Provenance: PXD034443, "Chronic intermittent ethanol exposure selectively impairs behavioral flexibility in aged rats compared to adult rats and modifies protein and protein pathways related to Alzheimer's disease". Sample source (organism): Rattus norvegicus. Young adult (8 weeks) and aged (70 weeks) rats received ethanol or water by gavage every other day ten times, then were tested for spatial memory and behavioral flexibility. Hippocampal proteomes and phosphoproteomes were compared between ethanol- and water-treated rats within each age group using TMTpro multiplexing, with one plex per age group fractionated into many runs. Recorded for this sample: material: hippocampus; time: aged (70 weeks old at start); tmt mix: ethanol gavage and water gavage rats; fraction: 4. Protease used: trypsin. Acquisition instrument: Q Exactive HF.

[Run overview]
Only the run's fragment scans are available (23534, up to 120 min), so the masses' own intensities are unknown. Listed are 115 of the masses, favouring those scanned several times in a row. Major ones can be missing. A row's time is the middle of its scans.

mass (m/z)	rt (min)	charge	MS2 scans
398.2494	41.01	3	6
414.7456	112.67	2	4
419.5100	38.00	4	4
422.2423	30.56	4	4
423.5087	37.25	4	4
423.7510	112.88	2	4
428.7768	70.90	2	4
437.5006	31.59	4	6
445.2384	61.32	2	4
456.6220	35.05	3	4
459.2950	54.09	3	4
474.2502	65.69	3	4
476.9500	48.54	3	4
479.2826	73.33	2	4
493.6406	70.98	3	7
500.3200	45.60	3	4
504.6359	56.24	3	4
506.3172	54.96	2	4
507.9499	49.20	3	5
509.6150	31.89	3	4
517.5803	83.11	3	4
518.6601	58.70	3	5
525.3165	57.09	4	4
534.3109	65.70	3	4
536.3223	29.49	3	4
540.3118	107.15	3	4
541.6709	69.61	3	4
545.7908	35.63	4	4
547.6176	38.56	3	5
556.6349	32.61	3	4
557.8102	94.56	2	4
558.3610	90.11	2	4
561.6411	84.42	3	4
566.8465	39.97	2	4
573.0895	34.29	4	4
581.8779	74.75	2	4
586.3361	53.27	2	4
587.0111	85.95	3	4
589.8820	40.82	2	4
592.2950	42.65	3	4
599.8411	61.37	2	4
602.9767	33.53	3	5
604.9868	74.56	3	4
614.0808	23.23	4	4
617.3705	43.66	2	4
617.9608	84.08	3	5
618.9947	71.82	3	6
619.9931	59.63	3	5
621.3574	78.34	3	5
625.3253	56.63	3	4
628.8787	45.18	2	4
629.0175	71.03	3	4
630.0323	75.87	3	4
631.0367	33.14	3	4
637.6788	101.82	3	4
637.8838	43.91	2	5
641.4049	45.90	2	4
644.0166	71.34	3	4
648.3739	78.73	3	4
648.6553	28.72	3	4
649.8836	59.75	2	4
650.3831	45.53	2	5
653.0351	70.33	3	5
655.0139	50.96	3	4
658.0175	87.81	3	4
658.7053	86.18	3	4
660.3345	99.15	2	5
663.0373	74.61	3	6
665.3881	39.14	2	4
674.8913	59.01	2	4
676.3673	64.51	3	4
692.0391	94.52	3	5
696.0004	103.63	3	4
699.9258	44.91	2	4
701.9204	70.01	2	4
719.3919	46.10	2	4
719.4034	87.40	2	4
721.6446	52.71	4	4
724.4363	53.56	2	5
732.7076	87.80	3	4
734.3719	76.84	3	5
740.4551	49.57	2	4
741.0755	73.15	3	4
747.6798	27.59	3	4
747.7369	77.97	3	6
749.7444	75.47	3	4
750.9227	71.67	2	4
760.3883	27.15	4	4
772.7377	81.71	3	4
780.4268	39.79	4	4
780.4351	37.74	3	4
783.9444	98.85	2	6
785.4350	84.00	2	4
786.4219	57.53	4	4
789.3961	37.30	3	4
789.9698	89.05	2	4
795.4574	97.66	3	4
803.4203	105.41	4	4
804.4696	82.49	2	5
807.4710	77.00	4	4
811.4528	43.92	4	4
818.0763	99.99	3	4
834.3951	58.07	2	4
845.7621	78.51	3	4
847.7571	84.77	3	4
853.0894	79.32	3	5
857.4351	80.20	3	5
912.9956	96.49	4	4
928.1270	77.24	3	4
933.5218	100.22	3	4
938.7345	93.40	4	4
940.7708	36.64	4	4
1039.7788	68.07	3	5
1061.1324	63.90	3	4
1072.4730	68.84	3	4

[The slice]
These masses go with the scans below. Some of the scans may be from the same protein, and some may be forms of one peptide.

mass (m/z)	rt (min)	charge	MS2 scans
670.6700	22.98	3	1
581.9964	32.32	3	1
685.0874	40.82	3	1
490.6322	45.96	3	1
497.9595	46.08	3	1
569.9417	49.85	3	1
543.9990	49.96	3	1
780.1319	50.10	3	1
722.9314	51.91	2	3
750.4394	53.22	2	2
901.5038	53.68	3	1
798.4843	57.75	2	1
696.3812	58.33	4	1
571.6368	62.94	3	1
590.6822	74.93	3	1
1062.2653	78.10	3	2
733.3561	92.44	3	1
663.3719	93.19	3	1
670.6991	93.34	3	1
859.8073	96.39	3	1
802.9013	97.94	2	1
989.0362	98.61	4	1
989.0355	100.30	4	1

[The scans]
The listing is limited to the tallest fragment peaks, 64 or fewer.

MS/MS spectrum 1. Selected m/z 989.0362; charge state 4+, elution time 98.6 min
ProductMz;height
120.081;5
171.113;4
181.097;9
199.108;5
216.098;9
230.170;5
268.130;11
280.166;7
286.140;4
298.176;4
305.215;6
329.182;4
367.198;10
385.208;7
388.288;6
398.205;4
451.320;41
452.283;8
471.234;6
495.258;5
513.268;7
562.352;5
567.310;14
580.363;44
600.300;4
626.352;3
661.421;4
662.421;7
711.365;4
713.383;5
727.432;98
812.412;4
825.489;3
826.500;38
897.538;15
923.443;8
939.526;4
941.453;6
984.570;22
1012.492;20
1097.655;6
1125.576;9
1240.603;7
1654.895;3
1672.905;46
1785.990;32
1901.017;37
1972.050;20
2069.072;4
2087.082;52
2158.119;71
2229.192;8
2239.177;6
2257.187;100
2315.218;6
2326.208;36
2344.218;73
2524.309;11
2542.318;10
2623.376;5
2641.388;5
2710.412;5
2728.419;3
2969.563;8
Explained peaks: y1 +K[+304.2071] at 451.320, y2 +E at 580.363, y3 +F at 727.432, y4 +V at 826.500, y5 +A at 897.538, y6 +S at 984.570, y7 +L at 1097.655, b1 +[+304.2071]-F at 452.283, b2 +N[+0.9840] at 567.310, b4 +GS at 711.365, b5 +T at 812.412, b6 +E at 941.453, b7 +A at 1012.492, b8 +L at 1125.576, b9 +D at 1240.603, b10 +K[+304.2071] at 1672.905, b11 +L at 1785.990, b12 +D at 1901.017, b13 +A at 1972.050, b14 +D at 2087.082, b15 +A at 2158.119, b16 +V at 2257.187, b17 +S at 2344.218, b19 +PT at 2542.318, b20 +V at 2641.388, b21 +S at 2728.419, b23 +QL at 2969.563, y2-H2O at 562.352, b6-H2O at 923.443, b10-H2O at 1654.895, b14-H2O at 2069.072, b16-H2O at 2239.177, b17-H2O at 2326.208, b19-H2O at 2524.309, b20-H2O at 2623.376, b21-H2O at 2710.412, a16 at 2229.192, internal AV at 171.113, internal PT-H2O at 181.097, internal PT at 199.108, internal SQ at 216.098, internal PTV-H2O at 280.166, internal DAV at 286.140, internal PTV at 298.176, internal SQL at 329.182, internal VSPT at 385.208, internal PTVSQ at 513.268, internal PTVSQL at 626.352, internal LDK[+304.2071] at 661.421, Imm-F at 120.081, tag ion at 305.215
Rank 1: [+304.2071]-FN[+0.9840]GSTEALDK[+304.2071]LDADAVSPTVSQLSAVFEK[+304.2071] (0.99)

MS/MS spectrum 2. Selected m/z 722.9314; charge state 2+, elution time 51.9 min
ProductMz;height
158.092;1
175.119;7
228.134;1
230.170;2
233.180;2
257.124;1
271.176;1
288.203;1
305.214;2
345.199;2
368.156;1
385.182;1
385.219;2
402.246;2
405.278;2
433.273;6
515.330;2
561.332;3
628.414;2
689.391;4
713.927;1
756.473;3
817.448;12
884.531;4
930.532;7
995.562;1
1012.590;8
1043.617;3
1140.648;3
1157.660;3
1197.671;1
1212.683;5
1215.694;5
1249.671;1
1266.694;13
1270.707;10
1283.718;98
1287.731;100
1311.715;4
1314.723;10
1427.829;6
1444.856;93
Explained peaks: y1 +R at 175.119, y2 +L at 288.203, y3 +N at 402.246, y4 +L at 515.330, y5 +L at 628.414, y6 +Q at 756.473, y7 +Q at 884.531, y8 +Q at 1012.590, b1 +[+304.2071]-Q at 433.273, b2 +Q at 561.332, b3 +Q at 689.391, b4 +Q at 817.448, b5 +L at 930.532, b6 +L at 1043.617, b7 +N at 1157.660, y1-NH3 at 158.092, y2-NH3 at 271.176, y3-NH3 at 385.219, y8-NH3 at 995.562, a1 at 405.278, p-H2O++ at 713.927, p at 1444.856, tag ion at 305.214
Rank 1: [+304.2071]-QQQQLLNLR (0.99)

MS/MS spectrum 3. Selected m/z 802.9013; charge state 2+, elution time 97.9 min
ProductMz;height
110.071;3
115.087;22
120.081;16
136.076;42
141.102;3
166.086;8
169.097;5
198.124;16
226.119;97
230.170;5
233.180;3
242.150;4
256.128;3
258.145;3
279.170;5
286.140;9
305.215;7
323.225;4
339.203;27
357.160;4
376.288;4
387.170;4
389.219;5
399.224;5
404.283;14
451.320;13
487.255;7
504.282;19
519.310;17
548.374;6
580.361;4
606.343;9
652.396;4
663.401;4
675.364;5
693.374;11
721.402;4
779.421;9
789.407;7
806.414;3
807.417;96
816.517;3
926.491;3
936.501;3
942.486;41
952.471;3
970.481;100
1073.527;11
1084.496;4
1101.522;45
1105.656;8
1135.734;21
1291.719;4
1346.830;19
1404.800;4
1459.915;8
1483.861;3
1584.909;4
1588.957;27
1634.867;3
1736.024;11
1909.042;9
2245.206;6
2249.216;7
Explained peaks: y1 +F at 166.086, y2 +L at 279.170, y4 +PQ at 504.282, b1 +[+304.2071]-V at 404.283, b2 +D at 519.310, b3 +S at 606.343, b4 +S at 693.374, b5 +N at 807.417, b6 +Y at 970.481, b7 +M at 1101.522, y3-H2O at 389.219, y4-NH3 at 487.255, b4-H2O at 675.364, b5-H2O at 789.407, b6-H2O at 952.471, b7-NH3 at 1084.496, a1 at 376.288, a5 at 779.421, a6 at 942.486, a7 at 1073.527, internal PQ-CO at 198.124, internal PQ at 226.119, internal QL at 242.150, internal PQL at 339.203, internal MPQ at 357.160, Imm-F at 120.081, Imm-Y at 136.076, tag ion at 305.215
Rank 1: [+304.2071]-VDSSNYMPQLF (0.95)

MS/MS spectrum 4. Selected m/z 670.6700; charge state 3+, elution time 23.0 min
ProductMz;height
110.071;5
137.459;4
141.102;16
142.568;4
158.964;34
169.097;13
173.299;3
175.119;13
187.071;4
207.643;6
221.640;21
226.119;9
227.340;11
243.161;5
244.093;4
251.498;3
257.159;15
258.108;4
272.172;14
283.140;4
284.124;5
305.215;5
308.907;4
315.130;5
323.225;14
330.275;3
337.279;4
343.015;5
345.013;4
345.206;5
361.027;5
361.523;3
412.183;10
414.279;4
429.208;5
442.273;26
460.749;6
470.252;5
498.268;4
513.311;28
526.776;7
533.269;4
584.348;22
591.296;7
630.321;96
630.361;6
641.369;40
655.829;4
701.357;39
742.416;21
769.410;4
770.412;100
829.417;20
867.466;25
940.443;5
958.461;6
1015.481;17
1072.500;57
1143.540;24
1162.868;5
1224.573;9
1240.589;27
Explained peaks: y1 +R at 175.119, y5 at 533.269, y6 +P at 630.321, y7 +A at 701.357, y8 +Q at 829.417, y9 +E at 958.461, y10 +G at 1015.481, y11 +G at 1072.500, y12 +A at 1143.540, y13 +P at 1240.589, b1 +[+304.2071]-H at 442.273, b1++ at 221.640, b2 +A at 513.311, b2++ at 257.159, b3 +A at 584.348, b4 +G at 641.369, b5 +E at 770.412, b6 +P at 867.466, b8++ +AG at 498.268, b9++ +G at 526.776, b10++ +E at 591.296, y9-H2O at 940.443, b7-H2O++ at 460.749, a1 at 414.279, a5 at 742.416, internal PA-CO at 141.102, internal PA at 169.097, internal GE at 187.071, internal PAG at 226.119, internal GGE at 244.093, internal EQ at 258.108, internal PAGG at 283.140, internal GEP at 284.124, internal GEQ at 315.130, internal PAGGE at 412.183, Imm-H at 110.071, tag ion at 305.215
Rank 1: [+304.2071]-HAAGEPAGGEQAPASAER (0.99)

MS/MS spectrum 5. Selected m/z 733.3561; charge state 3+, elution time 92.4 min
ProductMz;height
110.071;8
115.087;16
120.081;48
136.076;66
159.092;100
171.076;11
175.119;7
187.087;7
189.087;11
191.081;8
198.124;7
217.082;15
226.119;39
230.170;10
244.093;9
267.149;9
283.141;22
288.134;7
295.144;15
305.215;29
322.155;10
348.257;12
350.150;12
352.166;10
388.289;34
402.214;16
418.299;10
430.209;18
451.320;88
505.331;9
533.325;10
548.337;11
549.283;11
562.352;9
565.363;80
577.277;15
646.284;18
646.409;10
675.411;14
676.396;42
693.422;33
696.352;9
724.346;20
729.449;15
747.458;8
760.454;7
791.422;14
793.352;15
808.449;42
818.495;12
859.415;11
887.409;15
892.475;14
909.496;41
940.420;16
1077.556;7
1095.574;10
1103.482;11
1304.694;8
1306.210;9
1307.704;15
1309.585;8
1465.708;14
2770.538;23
Explained peaks: y1 +K[+304.2071] at 451.320, y2 +N at 565.363, y3 +Q at 693.422, y4 +D at 808.449, y5 +T at 909.496, y6 +W at 1095.574, b2 +TD at 217.082, b6 at 646.284, b7 +F at 793.352, b8 +F at 940.420, b9 +Y at 1103.482, y2-NH3 at 548.337, y3-H2O at 675.411, y3-NH3 at 676.396, y4-NH3 at 791.422, y5-NH3 at 892.475, y6-H2O at 1077.556, a2 at 189.087, internal PQ-CO at 198.124, internal PQ at 226.119, internal DQ at 244.093, internal FF-CO at 267.149, internal PQG at 283.141, internal WT at 288.134, internal FF at 295.144, internal YW-CO at 322.155, internal YW at 350.150, internal GFF at 352.166, internal PQGF at 430.209, internal PQGFF at 577.277, internal PQGFFF at 724.346, Imm-F at 120.081, Imm-Y at 136.076, Imm-W at 159.092, tag ion at 305.215
Rank 1: TDPQGFFFYWTDQNK[+304.2071] (0.99)

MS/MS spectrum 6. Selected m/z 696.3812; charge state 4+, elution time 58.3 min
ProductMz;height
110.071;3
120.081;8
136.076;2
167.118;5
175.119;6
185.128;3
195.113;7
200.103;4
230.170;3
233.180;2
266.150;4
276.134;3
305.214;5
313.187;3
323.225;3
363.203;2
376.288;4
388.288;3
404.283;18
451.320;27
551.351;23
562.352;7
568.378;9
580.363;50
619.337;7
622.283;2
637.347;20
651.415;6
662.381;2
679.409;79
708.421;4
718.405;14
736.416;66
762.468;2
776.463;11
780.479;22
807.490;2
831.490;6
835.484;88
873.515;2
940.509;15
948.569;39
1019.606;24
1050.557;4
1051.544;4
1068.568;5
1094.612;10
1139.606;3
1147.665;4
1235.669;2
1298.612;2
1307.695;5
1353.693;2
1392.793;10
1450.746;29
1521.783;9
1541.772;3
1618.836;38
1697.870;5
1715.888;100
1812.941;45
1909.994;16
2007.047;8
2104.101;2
Explained peaks: y1 +R at 175.119, y7 at 1094.612, y10 +SGD at 1353.693, y11 +P at 1450.746, y12 +A at 1521.783, y13 +P at 1618.836, y14 +P at 1715.888, y15 +P at 1812.941, y16 +P at 1909.994, y17 +P at 2007.047, y18 +P at 2104.101, b1 +[+304.2071]-V at 404.283, b2 +F at 551.351, b3 +Q at 679.409, b4 +P at 776.463, b5 +P at 873.515, y14-H2O at 1697.870, b3-NH3 at 662.381, a1 at 376.288, a3 at 651.415, internal PP-CO at 167.118, internal PP at 195.113, internal PPA at 266.150, internal FQ at 276.134, internal PPPA at 363.203, internal EK[+304.2071] at 562.352, Imm-F at 120.081, tag ion at 305.214
Rank 1: [+304.2071]-VFQPPPPPPAPSGDAATEK[+304.2071]DR (0.99)
Further peaks fit a co-eluting peptide: [+304.2071]-SSGTVVLAQC[+57.0215]TVEK[+304.2071] [z=3] - y1 at 451.320, y2 at 580.363, b4 at 637.347, b5 at 736.416, y4 at 780.479, b6 at 835.484, y5 at 940.509, b7 at 948.569, b8 at 1019.606, y6 at 1068.568, y7 at 1139.606, b9 at 1147.665, b10 at 1307.695

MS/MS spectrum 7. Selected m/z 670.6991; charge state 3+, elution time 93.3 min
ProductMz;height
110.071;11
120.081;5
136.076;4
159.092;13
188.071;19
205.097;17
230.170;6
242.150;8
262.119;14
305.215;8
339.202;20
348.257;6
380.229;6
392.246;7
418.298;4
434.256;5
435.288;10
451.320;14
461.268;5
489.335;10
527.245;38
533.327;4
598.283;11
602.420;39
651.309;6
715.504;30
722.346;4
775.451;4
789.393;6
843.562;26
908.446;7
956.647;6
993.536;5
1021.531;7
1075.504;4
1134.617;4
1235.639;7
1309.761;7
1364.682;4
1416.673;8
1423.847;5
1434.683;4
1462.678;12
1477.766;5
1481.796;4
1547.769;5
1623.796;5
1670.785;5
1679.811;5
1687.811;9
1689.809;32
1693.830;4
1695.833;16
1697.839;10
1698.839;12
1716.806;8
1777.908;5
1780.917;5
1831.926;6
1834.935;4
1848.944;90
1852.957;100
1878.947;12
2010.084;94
Explained peaks: y1 +K[+304.2071] at 451.320, y8 at 1235.639, y9 +E at 1364.682, y10 +I at 1477.766, b1 +[+304.2071]-E at 434.256, b2 +V at 533.327, b4 +IE at 775.451, p at 2010.084, Imm-F at 120.081, tag ion at 305.215
Rank 1: [+304.2071]-EVIEAIAEC[+57.0215]AFK[+304.2071] with a sodium ion in place of a proton (+21.982 Da); the site is not settled (0.30)

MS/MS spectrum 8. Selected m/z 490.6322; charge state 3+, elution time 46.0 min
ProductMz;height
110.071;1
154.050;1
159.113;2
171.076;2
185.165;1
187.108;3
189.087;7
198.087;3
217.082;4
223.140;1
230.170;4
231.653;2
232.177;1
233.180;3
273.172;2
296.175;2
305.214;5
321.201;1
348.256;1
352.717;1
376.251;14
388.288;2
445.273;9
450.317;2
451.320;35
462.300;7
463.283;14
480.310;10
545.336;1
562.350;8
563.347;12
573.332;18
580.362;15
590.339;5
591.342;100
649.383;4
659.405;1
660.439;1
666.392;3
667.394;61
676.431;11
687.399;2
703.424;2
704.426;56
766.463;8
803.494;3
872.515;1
Explained peaks: y1 +K[+304.2071] at 451.320, y2 +E at 580.362, y3 +S at 667.394, y4 +V at 766.463, b1 +[+304.2071]-A at 376.251, b2 +S at 463.283, b3 +Q at 591.342, b4 +L at 704.426, b5 +V at 803.494, y2-H2O at 562.350, y3-H2O at 649.383, b2-H2O at 445.273, b3-H2O at 573.332, b4-NH3 at 687.399, b6-H2O at 872.515, a1 at 348.256, a3 at 563.347, a4 at 676.431, internal VS-CO at 159.113, internal VS at 187.108, internal SE-CO at 189.087, internal SE at 217.082, tag ion at 305.214
Rank 1: [+304.2071]-ASQLVSEK[+304.2071] (0.99)

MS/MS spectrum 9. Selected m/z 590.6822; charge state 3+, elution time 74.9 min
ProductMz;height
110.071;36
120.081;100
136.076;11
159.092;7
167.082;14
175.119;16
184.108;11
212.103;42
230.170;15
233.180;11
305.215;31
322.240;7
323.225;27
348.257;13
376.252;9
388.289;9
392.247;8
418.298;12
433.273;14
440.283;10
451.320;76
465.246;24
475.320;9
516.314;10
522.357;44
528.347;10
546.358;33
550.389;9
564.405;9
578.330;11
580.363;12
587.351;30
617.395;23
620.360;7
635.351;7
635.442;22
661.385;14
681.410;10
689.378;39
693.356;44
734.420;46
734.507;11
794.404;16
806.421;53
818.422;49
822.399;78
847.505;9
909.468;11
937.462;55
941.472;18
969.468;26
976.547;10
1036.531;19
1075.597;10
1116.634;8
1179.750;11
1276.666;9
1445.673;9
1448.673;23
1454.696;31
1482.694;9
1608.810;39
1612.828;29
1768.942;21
Explained peaks: y1 +K[+304.2071] at 451.320, y2 +A at 522.357, y3 +I at 635.442, y4 +V at 734.507, b1 +[+304.2071]-I at 418.298, b3 +SD at 620.360, b5 +EG at 806.421, b6 +M at 937.462, b7 +V at 1036.531, a6 at 909.468, tag ion at 305.215
Rank 1: [+304.2071]-ISDEGMVVIAK[+304.2071] (0.99)

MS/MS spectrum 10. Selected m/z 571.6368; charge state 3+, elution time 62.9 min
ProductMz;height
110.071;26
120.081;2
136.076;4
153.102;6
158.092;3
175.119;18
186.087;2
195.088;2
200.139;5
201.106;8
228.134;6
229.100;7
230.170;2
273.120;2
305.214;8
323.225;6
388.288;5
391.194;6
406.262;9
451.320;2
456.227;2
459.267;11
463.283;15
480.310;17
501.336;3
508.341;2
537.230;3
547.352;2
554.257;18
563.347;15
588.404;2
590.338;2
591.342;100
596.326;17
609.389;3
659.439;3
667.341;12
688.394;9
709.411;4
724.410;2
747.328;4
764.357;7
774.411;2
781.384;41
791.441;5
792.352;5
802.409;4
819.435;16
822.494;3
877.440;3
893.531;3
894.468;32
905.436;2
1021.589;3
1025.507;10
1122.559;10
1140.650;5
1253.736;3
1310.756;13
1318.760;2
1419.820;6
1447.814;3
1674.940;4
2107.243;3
Explained peaks: y1 +R at 175.119, y3 +TD at 391.194, y4 +Y at 554.257, y5 +L at 667.341, y6 +N at 781.384, y7 +I at 894.468, y8 +M at 1025.507, y9 +P at 1122.559, b1 +[+304.2071]-T at 406.262, b2 +G at 463.283, b3 +Q at 591.342, b4 +P at 688.394, b5 +M at 819.435, y1-NH3 at 158.092, y2-NH3 at 273.120, y4-NH3 at 537.230, y6-NH3 at 764.357, y7-NH3 at 877.440, b5-NH3 at 802.409, a3 at 563.347, a5 at 791.441, internal GQ at 186.087, internal IN-CO at 200.139, internal PM-CO at 201.106, internal IN at 228.134, internal PM at 229.100, internal PMIN at 456.227, Imm-Y at 136.076, tag ion at 305.214
Rank 1: [+304.2071]-TGQPMINLYTDR (0.99)

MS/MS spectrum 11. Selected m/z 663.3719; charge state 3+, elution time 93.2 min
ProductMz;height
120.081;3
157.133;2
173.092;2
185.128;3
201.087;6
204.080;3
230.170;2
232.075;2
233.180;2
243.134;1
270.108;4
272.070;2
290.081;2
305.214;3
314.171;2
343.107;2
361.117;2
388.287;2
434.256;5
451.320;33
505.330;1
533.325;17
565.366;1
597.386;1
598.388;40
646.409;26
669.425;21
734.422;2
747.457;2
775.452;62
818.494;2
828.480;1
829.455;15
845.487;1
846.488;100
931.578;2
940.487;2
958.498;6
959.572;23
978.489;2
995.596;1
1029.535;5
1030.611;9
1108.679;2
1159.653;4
Explained peaks: y1 +K[+304.2071] at 451.320, y2 +F at 598.388, y3 +A at 669.425, y4 +C[+57.0215] at 829.455, y5 +E at 958.498, y6 +A at 1029.535, b1 +[+304.2071]-E at 434.256, b2 +V at 533.325, b3 +I at 646.409, b4 +E at 775.452, b5 +A at 846.488, b6 +I at 959.572, b7 +A at 1030.611, b8 +E at 1159.653, y5-H2O at 940.487, b5-H2O at 828.480, a2 at 505.330, a4 at 747.457, a5 at 818.494, a6 at 931.578, internal AI-CO at 157.133, internal EA-CO at 173.092, internal AI at 185.128, internal EA at 201.087, internal C[+57.0215]A-CO at 204.080, internal C[+57.0215]A at 232.075, internal IE at 243.134, internal EC[+57.0215]-H2O at 272.070, internal EC[+57.0215] at 290.081, internal IEA at 314.171, internal AEC[+57.0215]-H2O at 343.107, internal AEC[+57.0215] at 361.117, Imm-F at 120.081, tag ion at 305.214
Rank 1: [+304.2071]-EVIEAIAEC[+57.0215]AFK[+304.2071] (0.99)

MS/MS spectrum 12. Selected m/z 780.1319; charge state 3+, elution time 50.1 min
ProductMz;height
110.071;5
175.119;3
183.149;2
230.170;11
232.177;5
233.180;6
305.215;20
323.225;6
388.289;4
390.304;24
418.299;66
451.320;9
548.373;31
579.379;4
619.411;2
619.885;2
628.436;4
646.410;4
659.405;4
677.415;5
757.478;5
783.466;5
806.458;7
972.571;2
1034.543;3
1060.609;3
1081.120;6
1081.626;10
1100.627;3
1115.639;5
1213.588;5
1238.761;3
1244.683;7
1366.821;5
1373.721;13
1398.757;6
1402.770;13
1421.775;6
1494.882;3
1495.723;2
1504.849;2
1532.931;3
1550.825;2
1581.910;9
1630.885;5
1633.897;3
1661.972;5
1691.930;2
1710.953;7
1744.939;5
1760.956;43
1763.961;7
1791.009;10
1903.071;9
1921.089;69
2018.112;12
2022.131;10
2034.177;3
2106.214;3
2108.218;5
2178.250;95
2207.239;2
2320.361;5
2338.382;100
Explained peaks: y1 +K[+304.2071] at 451.320, y2 +P at 548.373, y3 +E at 677.415, y4 +E at 806.458, y5 +K[+304.2071] at 1238.761, y5++ at 619.885, y6 +Q at 1366.821, y7 +Q at 1494.882, y8 +S at 1581.910, y9 +E at 1710.953, y11 +PI at 1921.089, b1 +[+304.2071]-I at 418.299, b3 +PI at 628.436, b4 +E at 757.478, b6 +SQ at 972.571, b7 +Q at 1100.627, b8 +K[+304.2071] at 1532.931, b9 +E at 1661.972, b10 +E at 1791.009, y3-H2O at 659.405, y11-H2O at 1903.071, a1 at 390.304, p at 2338.382, tag ion at 305.215
Rank 1: [+304.2071]-IPIESQQK[+304.2071]EEPK[+304.2071] (0.99)

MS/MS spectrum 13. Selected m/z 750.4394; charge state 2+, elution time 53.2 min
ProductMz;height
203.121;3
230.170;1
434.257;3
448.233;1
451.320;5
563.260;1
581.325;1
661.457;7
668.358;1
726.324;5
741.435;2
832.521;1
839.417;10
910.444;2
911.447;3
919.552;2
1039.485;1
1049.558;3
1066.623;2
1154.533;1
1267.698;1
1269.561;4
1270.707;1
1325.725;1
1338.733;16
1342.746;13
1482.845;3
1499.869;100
Explained peaks: y1 +K[+304.2071] at 451.320, y3 +PI at 661.457, y5 +GN at 832.521, y6 +S at 919.552, y7 +F at 1066.623, b1 +[+304.2071]-E at 434.257, b2 +F at 581.325, b3 +S at 668.358, b5 +GN at 839.417, b7 +PI at 1049.558, p-H2O++ at 741.435, p at 1499.869
Rank 1: [+304.2071]-EFSGNPIK[+304.2071] (0.99)

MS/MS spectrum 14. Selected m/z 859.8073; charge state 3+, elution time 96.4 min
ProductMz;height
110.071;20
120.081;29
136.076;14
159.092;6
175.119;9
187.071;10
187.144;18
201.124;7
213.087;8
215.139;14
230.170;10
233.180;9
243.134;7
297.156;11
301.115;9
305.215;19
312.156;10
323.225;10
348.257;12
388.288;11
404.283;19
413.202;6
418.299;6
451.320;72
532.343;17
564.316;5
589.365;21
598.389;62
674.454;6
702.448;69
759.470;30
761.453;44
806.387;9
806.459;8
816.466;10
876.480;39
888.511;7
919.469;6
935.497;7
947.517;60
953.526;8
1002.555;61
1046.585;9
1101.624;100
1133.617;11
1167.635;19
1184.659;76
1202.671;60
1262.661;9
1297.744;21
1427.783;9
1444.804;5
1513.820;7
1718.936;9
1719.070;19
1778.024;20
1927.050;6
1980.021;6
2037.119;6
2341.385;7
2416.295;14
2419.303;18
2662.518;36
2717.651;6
Explained peaks: y1 +K[+304.2071] at 451.320, y2 +F at 598.389, y3 +Y at 761.453, y4 +D at 876.480, y5 +A at 947.517, y6 +V at 1046.585, y7 +S at 1133.617, y8 +E at 1262.661, b1 +[+304.2071]-V at 404.283, b2 +Q at 532.343, b3 +G at 589.365, b4 +L at 702.448, b5 +G at 759.470, b6 +E at 888.511, b7 +N at 1002.555, b8 +V at 1101.624, b9 +T at 1202.671, b11 +IE at 1444.804, b16 at 1980.021, b9-H2O at 1184.659, b10-H2O at 1297.744, b11-NH3 at 1427.783, b12-H2O at 1513.820, a4 at 674.454, internal GE at 187.071, internal TI-CO at 187.144, internal VT at 201.124, internal TI at 215.139, internal IE at 243.134, internal GEN at 301.115, Imm-F at 120.081, Imm-Y at 136.076, tag ion at 305.215
Rank 1: [+304.2071]-VQGLGENVTIESVADYFK[+304.2071] (0.99)

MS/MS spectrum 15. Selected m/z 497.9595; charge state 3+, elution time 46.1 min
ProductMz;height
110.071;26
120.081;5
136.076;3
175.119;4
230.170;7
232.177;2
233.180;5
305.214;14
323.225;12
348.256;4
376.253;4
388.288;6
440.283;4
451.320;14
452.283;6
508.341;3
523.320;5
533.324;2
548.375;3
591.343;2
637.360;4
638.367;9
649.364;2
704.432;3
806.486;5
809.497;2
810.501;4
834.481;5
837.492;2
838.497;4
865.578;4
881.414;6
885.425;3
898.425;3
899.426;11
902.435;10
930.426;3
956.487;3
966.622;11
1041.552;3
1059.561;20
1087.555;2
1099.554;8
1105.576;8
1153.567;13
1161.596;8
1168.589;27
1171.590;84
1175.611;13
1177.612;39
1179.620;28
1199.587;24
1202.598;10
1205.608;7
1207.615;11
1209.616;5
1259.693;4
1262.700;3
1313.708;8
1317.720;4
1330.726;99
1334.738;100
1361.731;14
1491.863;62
Explained peaks: no assignments
Rank 1: unassigned

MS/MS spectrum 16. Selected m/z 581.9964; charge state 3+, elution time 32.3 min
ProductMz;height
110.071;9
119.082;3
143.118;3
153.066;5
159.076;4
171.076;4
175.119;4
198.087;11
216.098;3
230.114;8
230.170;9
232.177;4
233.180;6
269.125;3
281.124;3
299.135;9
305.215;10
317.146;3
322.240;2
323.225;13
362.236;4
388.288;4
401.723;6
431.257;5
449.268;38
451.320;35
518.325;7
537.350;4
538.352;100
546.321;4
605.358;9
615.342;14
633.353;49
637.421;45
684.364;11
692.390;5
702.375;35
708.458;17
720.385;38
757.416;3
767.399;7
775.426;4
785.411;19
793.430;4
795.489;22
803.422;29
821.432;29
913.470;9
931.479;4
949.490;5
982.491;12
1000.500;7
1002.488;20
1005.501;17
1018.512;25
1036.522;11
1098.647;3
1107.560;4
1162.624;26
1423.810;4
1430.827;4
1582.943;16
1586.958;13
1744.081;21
Explained peaks: y1 +K[+304.2071] at 451.320, y2 +S at 538.352, y3 +V at 637.421, y4 +A at 708.458, y5 +S at 795.489, b1 +[+304.2071]-G at 362.236, b2 +S at 449.268, b3 +P at 546.321, b4 +S at 633.353, b5 +S at 720.385, b6 +T at 821.432, b7 +Q at 949.490, b8 +S at 1036.522, b9 +A at 1107.560, b2-H2O at 431.257, b4-H2O at 615.342, b5-H2O at 702.375, b6-H2O at 803.422, b7-H2O at 931.479, b8-H2O at 1018.512, a3 at 518.325, a4 at 605.358, a5 at 692.390, internal SA at 159.076, internal QS-H2O at 198.087, internal QS at 216.098, internal TQ at 230.114, internal STQ-H2O at 299.135, internal STQ at 317.146, tag ion at 305.215
Rank 1: [+304.2071]-GSPSSTQSAVSK[+304.2071] (0.99)

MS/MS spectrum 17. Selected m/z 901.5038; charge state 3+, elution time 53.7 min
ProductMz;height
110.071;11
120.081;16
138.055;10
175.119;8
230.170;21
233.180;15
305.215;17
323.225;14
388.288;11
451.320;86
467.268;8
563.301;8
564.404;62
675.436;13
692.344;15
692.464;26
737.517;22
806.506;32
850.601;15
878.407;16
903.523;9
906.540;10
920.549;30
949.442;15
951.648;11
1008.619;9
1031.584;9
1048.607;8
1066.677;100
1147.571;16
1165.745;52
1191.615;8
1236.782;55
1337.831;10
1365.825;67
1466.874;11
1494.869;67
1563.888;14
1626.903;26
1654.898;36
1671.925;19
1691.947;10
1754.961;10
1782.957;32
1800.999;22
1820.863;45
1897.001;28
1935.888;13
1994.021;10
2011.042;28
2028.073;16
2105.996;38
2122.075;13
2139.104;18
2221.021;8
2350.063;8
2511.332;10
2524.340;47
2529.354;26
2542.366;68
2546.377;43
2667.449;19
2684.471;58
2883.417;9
Explained peaks: y1 +K[+304.2071] at 451.320, y2 +L at 564.404, y3 +Q at 692.464, y4 +N at 806.506, y5 +N at 920.549, y6 +Q at 1048.607, b1 +[+304.2071]-K[+304.2071] at 737.517, b2 +L at 850.601, b3 +T at 951.648, b4 +D at 1066.677, b5 +V at 1165.745, b6 +A at 1236.782, b7 +E at 1365.825, b8 +E at 1494.869, b9 +C[+57.0215] at 1654.898, b10 +Q at 1782.957, b11 +N at 1897.001, b12 +N at 2011.042, b13 +Q at 2139.104, y3-NH3 at 675.436, y5-NH3 at 903.523, y6-NH3 at 1031.584, y7-NH3 at 1191.615, b12-NH3 at 1994.021, b13-NH3 at 2122.075, a7 at 1337.831, a8 at 1466.874, a9 at 1626.903, a10 at 1754.961, tag ion at 305.215
Rank 1: [+304.2071]-K[+304.2071]LTDVAEEC[+57.0215]QNNQLK[+304.2071] (0.99)

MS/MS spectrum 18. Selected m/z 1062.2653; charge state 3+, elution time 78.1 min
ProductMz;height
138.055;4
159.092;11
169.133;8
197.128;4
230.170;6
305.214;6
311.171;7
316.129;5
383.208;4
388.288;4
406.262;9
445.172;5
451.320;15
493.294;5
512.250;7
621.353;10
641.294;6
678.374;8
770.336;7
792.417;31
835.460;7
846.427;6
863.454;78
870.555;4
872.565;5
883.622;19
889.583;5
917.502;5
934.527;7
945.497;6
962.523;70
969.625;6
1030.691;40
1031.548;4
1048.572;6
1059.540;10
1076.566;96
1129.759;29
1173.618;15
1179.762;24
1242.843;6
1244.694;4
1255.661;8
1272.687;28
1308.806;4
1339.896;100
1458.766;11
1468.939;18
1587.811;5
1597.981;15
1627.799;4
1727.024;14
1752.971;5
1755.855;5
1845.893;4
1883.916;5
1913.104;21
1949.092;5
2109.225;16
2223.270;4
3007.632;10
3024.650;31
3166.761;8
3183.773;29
Explained peaks: y1 +K[+304.2071] at 451.320, y2 +K[+304.2071] at 883.622, y3 +F at 1030.691, y4 +V at 1129.759, y5 +I at 1242.843, y6 +P at 1339.896, y7 +E at 1468.939, y8 +E at 1597.981, y9 +E at 1727.024, y10 +W at 1913.104, y12 +PV at 2109.225, y13 +N at 2223.270, b1 +[+304.2071]-T at 406.262, b2 +S at 493.294, b3 +Q at 621.353, b4 +G at 678.374, b5 +N at 792.417, b6 +A at 863.454, b7 +V at 962.523, b8 +N at 1076.566, b9 +P at 1173.618, b10 +V at 1272.687, b11 +W at 1458.766, b12 +E at 1587.811, b14 +EE at 1845.893, b6-NH3 at 846.427, b7-NH3 at 945.497, b8-NH3 at 1059.540, b10-NH3 at 1255.661, a6 at 835.460, a7 at 934.527, a8 at 1048.572, a10 at 1244.694, internal PV-CO at 169.133, internal PV at 197.128, internal VNP at 311.171, internal WE at 316.129, internal PVW at 383.208, internal WEE at 445.172, internal PVWE at 512.250, internal PVWEE at 641.294, internal PVWEEE at 770.336, internal PIVFK[+304.2071] at 889.583, Imm-W at 159.092, tag ion at 305.214
Rank 1: [+304.2071]-TSQGNAVNPVWEEEPIVFK[+304.2071]K[+304.2071] (0.99)

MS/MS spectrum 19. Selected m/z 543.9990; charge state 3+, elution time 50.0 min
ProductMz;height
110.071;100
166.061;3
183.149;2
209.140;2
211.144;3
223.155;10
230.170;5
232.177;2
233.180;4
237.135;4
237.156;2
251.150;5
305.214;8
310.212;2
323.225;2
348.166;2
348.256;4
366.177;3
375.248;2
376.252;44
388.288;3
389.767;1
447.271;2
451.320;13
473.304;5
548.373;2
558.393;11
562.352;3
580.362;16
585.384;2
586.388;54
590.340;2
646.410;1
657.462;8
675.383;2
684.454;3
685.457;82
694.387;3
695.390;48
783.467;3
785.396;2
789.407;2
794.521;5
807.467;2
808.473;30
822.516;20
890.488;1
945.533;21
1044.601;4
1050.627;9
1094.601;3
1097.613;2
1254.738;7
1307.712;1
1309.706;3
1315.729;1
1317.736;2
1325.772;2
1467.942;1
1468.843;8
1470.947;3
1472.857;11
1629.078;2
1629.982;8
Explained peaks: y1 +K[+304.2071] at 451.320, y2 +E at 580.362, y3 +D at 695.390, y4 +I at 808.473, y5 +H at 945.533, y6 +V at 1044.601, y8 +PI at 1254.738, b1 +[+304.2071]-A at 376.252, b2 +P at 473.304, b3 +I at 586.388, b4 +V at 685.457, b5 +H at 822.516, b7 +ID at 1050.627, b8++ +E at 590.340, y2-H2O at 562.352, a1 at 348.256, a3 at 558.393, a4 at 657.462, a5 at 794.521, p at 1629.982, internal PI-CO at 183.149, internal VH-CO at 209.140, internal PI at 211.144, internal HI-CO at 223.155, internal VH at 237.135, internal HI at 251.150, internal PIV at 310.212, internal HID at 366.177, internal PIVH at 447.271, internal PIVHID at 675.383, Imm-H at 110.071, tag ion at 305.214
Rank 1: [+304.2071]-APIVHIDEK[+304.2071] (0.99)

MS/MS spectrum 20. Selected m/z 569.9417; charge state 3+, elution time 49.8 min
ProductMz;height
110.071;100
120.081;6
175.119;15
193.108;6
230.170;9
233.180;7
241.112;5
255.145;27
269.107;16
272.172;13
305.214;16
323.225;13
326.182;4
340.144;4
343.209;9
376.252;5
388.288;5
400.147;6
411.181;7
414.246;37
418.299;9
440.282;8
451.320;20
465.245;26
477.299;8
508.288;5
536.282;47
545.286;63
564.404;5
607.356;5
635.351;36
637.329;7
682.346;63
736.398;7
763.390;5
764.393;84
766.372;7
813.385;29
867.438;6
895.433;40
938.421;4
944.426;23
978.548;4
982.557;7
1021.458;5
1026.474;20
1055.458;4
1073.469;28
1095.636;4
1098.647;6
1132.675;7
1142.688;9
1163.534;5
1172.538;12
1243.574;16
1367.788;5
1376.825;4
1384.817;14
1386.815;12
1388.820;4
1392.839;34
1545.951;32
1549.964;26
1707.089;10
Explained peaks: y1 +R at 175.119, y2 +P at 272.172, y3 +A at 343.209, y4 +A at 414.246, y5 +M at 545.286, y6 +H at 682.346, y7 +M at 813.385, y8 +M at 944.426, y9 +E at 1073.469, y10 +V at 1172.538, y11 +A at 1243.574, b1 +[+304.2071]-C[+57.0215] at 465.245, b2 +A at 536.282, b3 +V at 635.351, b4 +E at 764.393, b5 +M at 895.433, b6 +M at 1026.474, b7 +H at 1163.534, y2-NH3 at 255.145, y3-NH3 at 326.182, y9-H2O at 1055.458, a2 at 508.288, a3 at 607.356, a4 at 736.398, a5 at 867.438, internal MH-CO at 241.112, internal MH at 269.107, internal HMA at 340.144, internal MMH at 400.147, internal HMAA at 411.181, Imm-H at 110.071, tag ion at 305.214
Rank 1: [+304.2071]-C[+57.0215]AVEMMHMAAPR (0.99)

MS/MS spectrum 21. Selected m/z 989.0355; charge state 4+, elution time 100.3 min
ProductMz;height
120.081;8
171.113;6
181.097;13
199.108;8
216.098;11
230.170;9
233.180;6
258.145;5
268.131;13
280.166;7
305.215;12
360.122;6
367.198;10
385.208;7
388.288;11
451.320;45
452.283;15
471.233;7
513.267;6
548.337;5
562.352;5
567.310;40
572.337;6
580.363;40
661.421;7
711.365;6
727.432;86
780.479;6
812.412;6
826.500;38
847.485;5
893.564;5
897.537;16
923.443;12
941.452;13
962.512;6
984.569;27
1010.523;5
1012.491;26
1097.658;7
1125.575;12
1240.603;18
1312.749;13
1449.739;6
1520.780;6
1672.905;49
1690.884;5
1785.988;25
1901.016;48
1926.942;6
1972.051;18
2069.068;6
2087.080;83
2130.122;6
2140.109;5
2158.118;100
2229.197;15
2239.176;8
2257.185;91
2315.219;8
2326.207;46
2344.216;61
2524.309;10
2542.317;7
The same precursor as scan 1, but 2 min later. The peaks in common include that scan's b19, y1, y2, y3, y4, y5, y6 and y7.
Explained peaks: y1 +K[+304.2071] at 451.320, y2 +E at 580.363, y3 +F at 727.432, y4 +V at 826.500, y5 +A at 897.537, y6 +S at 984.569, y7 +L at 1097.658, y9 +SQ at 1312.749, b1 +[+304.2071]-F at 452.283, b2 +N[+0.9840] at 567.310, b4 +GS at 711.365, b5 +T at 812.412, b6 +E at 941.452, b7 +A at 1012.491, b8 +L at 1125.575, b9 +D at 1240.603, b10 +K[+304.2071] at 1672.905, b11 +L at 1785.988, b12 +D at 1901.016, b13 +A at 1972.051, b14 +D at 2087.080, b15 +A at 2158.118, b16 +V at 2257.185, b17 +S at 2344.216, b19 +PT at 2542.317, y2-H2O at 562.352, b6-H2O at 923.443, b14-H2O at 2069.068, b15-H2O at 2140.109, b16-H2O at 2239.176, b17-H2O at 2326.207, b19-H2O at 2524.309, a15 at 2130.122, a16 at 2229.197, internal AV at 171.113, internal PT-H2O at 181.097, internal PT at 199.108, internal SQ at 216.098, internal AVS at 258.145, internal VSPT at 385.208, internal PTVSQ at 513.267, internal DK[+304.2071] at 548.337, internal LDK[+304.2071] at 661.421, Imm-F at 120.081, tag ion at 305.215
Rank 1: [+304.2071]-FN[+0.9840]GSTEALDK[+304.2071]LDADAVSPTVSQLSAVFEK[+304.2071] (0.99)

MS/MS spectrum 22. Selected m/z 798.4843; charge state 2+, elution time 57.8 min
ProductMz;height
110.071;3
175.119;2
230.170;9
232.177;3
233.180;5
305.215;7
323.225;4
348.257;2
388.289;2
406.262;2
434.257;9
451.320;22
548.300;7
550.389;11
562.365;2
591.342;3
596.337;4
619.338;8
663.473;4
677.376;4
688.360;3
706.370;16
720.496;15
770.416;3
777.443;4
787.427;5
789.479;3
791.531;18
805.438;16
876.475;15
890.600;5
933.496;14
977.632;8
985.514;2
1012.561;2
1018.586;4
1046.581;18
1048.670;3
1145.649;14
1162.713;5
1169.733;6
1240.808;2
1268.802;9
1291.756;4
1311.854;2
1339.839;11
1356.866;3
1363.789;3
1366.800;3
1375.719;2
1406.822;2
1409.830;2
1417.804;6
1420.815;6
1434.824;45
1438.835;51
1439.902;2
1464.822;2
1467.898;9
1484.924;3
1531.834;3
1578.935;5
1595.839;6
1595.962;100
Explained peaks: y1 +K[+304.2071] at 451.320, y2 +V at 550.389, y3 +L at 663.473, y4 +G at 720.496, y5 +A at 791.531, y6 +V at 890.600, y7 +S at 977.632, y8 +A at 1048.670, y9 +N at 1162.713, b1 +[+304.2071]-E at 434.257, b2 +N at 548.300, b3 +A at 619.338, b4 +S at 706.370, b5 +V at 805.438, b6 +A at 876.475, b7 +G at 933.496, b8 +L at 1046.581, b9 +V at 1145.649, b4-H2O at 688.360, b5-H2O at 787.427, a1 at 406.262, a3 at 591.342, a5 at 777.443, a8 at 1018.586, p-H2O++ at 789.479, p at 1595.962, tag ion at 305.215
Rank 1: [+304.2071]-ENASVAGLVK[+304.2071] (0.99)

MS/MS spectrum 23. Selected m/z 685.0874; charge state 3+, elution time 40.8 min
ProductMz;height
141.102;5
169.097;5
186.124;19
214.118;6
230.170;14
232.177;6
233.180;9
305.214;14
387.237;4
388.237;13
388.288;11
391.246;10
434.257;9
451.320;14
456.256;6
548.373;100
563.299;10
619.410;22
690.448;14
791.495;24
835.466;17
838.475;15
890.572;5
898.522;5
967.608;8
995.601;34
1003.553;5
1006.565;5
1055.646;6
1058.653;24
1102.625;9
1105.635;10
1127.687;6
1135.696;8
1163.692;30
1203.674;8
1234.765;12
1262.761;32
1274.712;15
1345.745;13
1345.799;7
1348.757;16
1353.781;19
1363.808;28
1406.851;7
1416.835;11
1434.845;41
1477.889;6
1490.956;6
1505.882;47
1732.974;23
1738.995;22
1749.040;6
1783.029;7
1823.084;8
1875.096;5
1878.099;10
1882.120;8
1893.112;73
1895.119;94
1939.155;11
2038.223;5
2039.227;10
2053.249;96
Explained peaks: y1 +K[+304.2071] at 451.320, y2 +P at 548.373, y3 +A at 619.410, y4 +A at 690.448, y5 +T at 791.495, y8 +PAV at 1058.653, y9 +K[+304.2071] at 1490.956, b1 +[+304.2071]-E at 434.257, b2 +E at 563.299, b3 +K[+304.2071] at 995.601, b5 +PA at 1163.692, b6 +V at 1262.761, b7 +T at 1363.808, b8 +A at 1434.845, b9 +A at 1505.882, b7-H2O at 1345.799, b8-H2O at 1416.835, a3 at 967.608, a5 at 1135.696, a6 at 1234.765, a8 at 1406.851, a9 at 1477.889, p at 2053.249, internal PA-CO at 141.102, internal PA at 169.097, tag ion at 305.214
Rank 1: [+304.2071]-EEK[+304.2071]PAVTAAPK[+304.2071] (0.99)

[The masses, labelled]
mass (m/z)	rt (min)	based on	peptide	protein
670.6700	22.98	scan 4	[+304.2071]-HAAGEPAGGEQAPASAER	Amer2
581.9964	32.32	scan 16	[+304.2071]-GSPSSTQSAVSK[+304.2071]	Ndufs7
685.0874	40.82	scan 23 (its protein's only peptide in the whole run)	[+304.2071]-EEK[+304.2071]PAVTAAPK[+304.2071]	Cryab (rests on one peptide)
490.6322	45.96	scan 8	[+304.2071]-ASQLVSEK[+304.2071]	Sh3gl1
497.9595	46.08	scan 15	unknown	-
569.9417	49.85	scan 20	[+304.2071]-C[+57.0215]AVEMMHMAAPR	Ndufs7
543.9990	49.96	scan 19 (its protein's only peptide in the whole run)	[+304.2071]-APIVHIDEK[+304.2071]	Nup210 (rests on one peptide)
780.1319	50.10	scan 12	[+304.2071]-IPIESQQK[+304.2071]EEPK[+304.2071]	Amer2
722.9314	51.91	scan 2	[+304.2071]-QQQQLLNLR	Plcb1
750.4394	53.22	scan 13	[+304.2071]-EFSGNPIK[+304.2071]	Fus
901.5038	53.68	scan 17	[+304.2071]-K[+304.2071]LTDVAEEC[+57.0215]QNNQLK[+304.2071]	Plcb1
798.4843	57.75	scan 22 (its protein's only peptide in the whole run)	[+304.2071]-ENASVAGLVK[+304.2071]	Fadd (rests on one peptide)
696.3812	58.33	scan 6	[+304.2071]-VFQPPPPPPAPSGDAATEK[+304.2071]DR	Ppp1r9b
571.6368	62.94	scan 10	[+304.2071]-TGQPMINLYTDR	Fus
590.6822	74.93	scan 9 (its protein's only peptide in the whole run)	[+304.2071]-ISDEGMVVIAK[+304.2071]	Fbxl17 (rests on one peptide)
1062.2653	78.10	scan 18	[+304.2071]-TSQGNAVNPVWEEEPIVFK[+304.2071]K[+304.2071]	Plcb1
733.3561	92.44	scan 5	TDPQGFFFYWTDQNK[+304.2071]	Plcb1
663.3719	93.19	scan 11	[+304.2071]-EVIEAIAEC[+57.0215]AFK[+304.2071]	Plcb1
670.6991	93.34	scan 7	[+304.2071]-EVIEAIAEC[+57.0215]AFK[+304.2071] + a sodium ion in place of a proton (+21.982 Da) (site open) (only a guess)	Plcb1, if the peptide is right
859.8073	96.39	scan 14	[+304.2071]-VQGLGENVTIESVADYFK[+304.2071]	Fus
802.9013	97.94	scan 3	[+304.2071]-VDSSNYMPQLF	Plcb1 (or a close relative)
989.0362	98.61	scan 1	[+304.2071]-FN[+0.9840]GSTEALDK[+304.2071]LDADAVSPTVSQLSAVFEK[+304.2071]	Ppp1r9b
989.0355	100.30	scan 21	[+304.2071]-FN[+0.9840]GSTEALDK[+304.2071]LDADAVSPTVSQLSAVFEK[+304.2071]	Ppp1r9b

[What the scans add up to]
- Scans 1, 6 and 21: 2 peptides of Neurabin-2 (Ppp1r9b, O35274). These scans cover residues 189-217 and 250-270 of its 817 residues.
- Scans 2, 3, 5, 11, 17 and 18: 6 peptides of 1-phosphatidylinositol 4,5-bisphosphate phosphodiesterase beta-1 (Plcb1, P10687). These scans cover residues 45-59, 390-401, 604-614, 717-736, 1012-1020 and 1041-1055 of its 1216 residues. 1 of the peptides could also come from a close relative. Scan 7 may belong here too.
- Scans 4 and 12: 2 peptides of APC membrane recruitment protein 2 (Amer2, A0A0G2JWK6). These scans cover residues 251-268 and 439-450 of its 614 residues.
- Scans 10, 13 and 14: 3 peptides of RNA-binding protein FUS (Fus, F7FDP3). These scans cover residues 282-299, 310-321 and 351-358 of its 518 residues.
- Scans 16 and 20: 2 peptides of NADH dehydrogenase [ubiquinone] iron-sulfur protein 7, mitochondrial (Ndufs7, A6K8N6). These scans cover residues 36-47 and 94-105 of its 218 residues.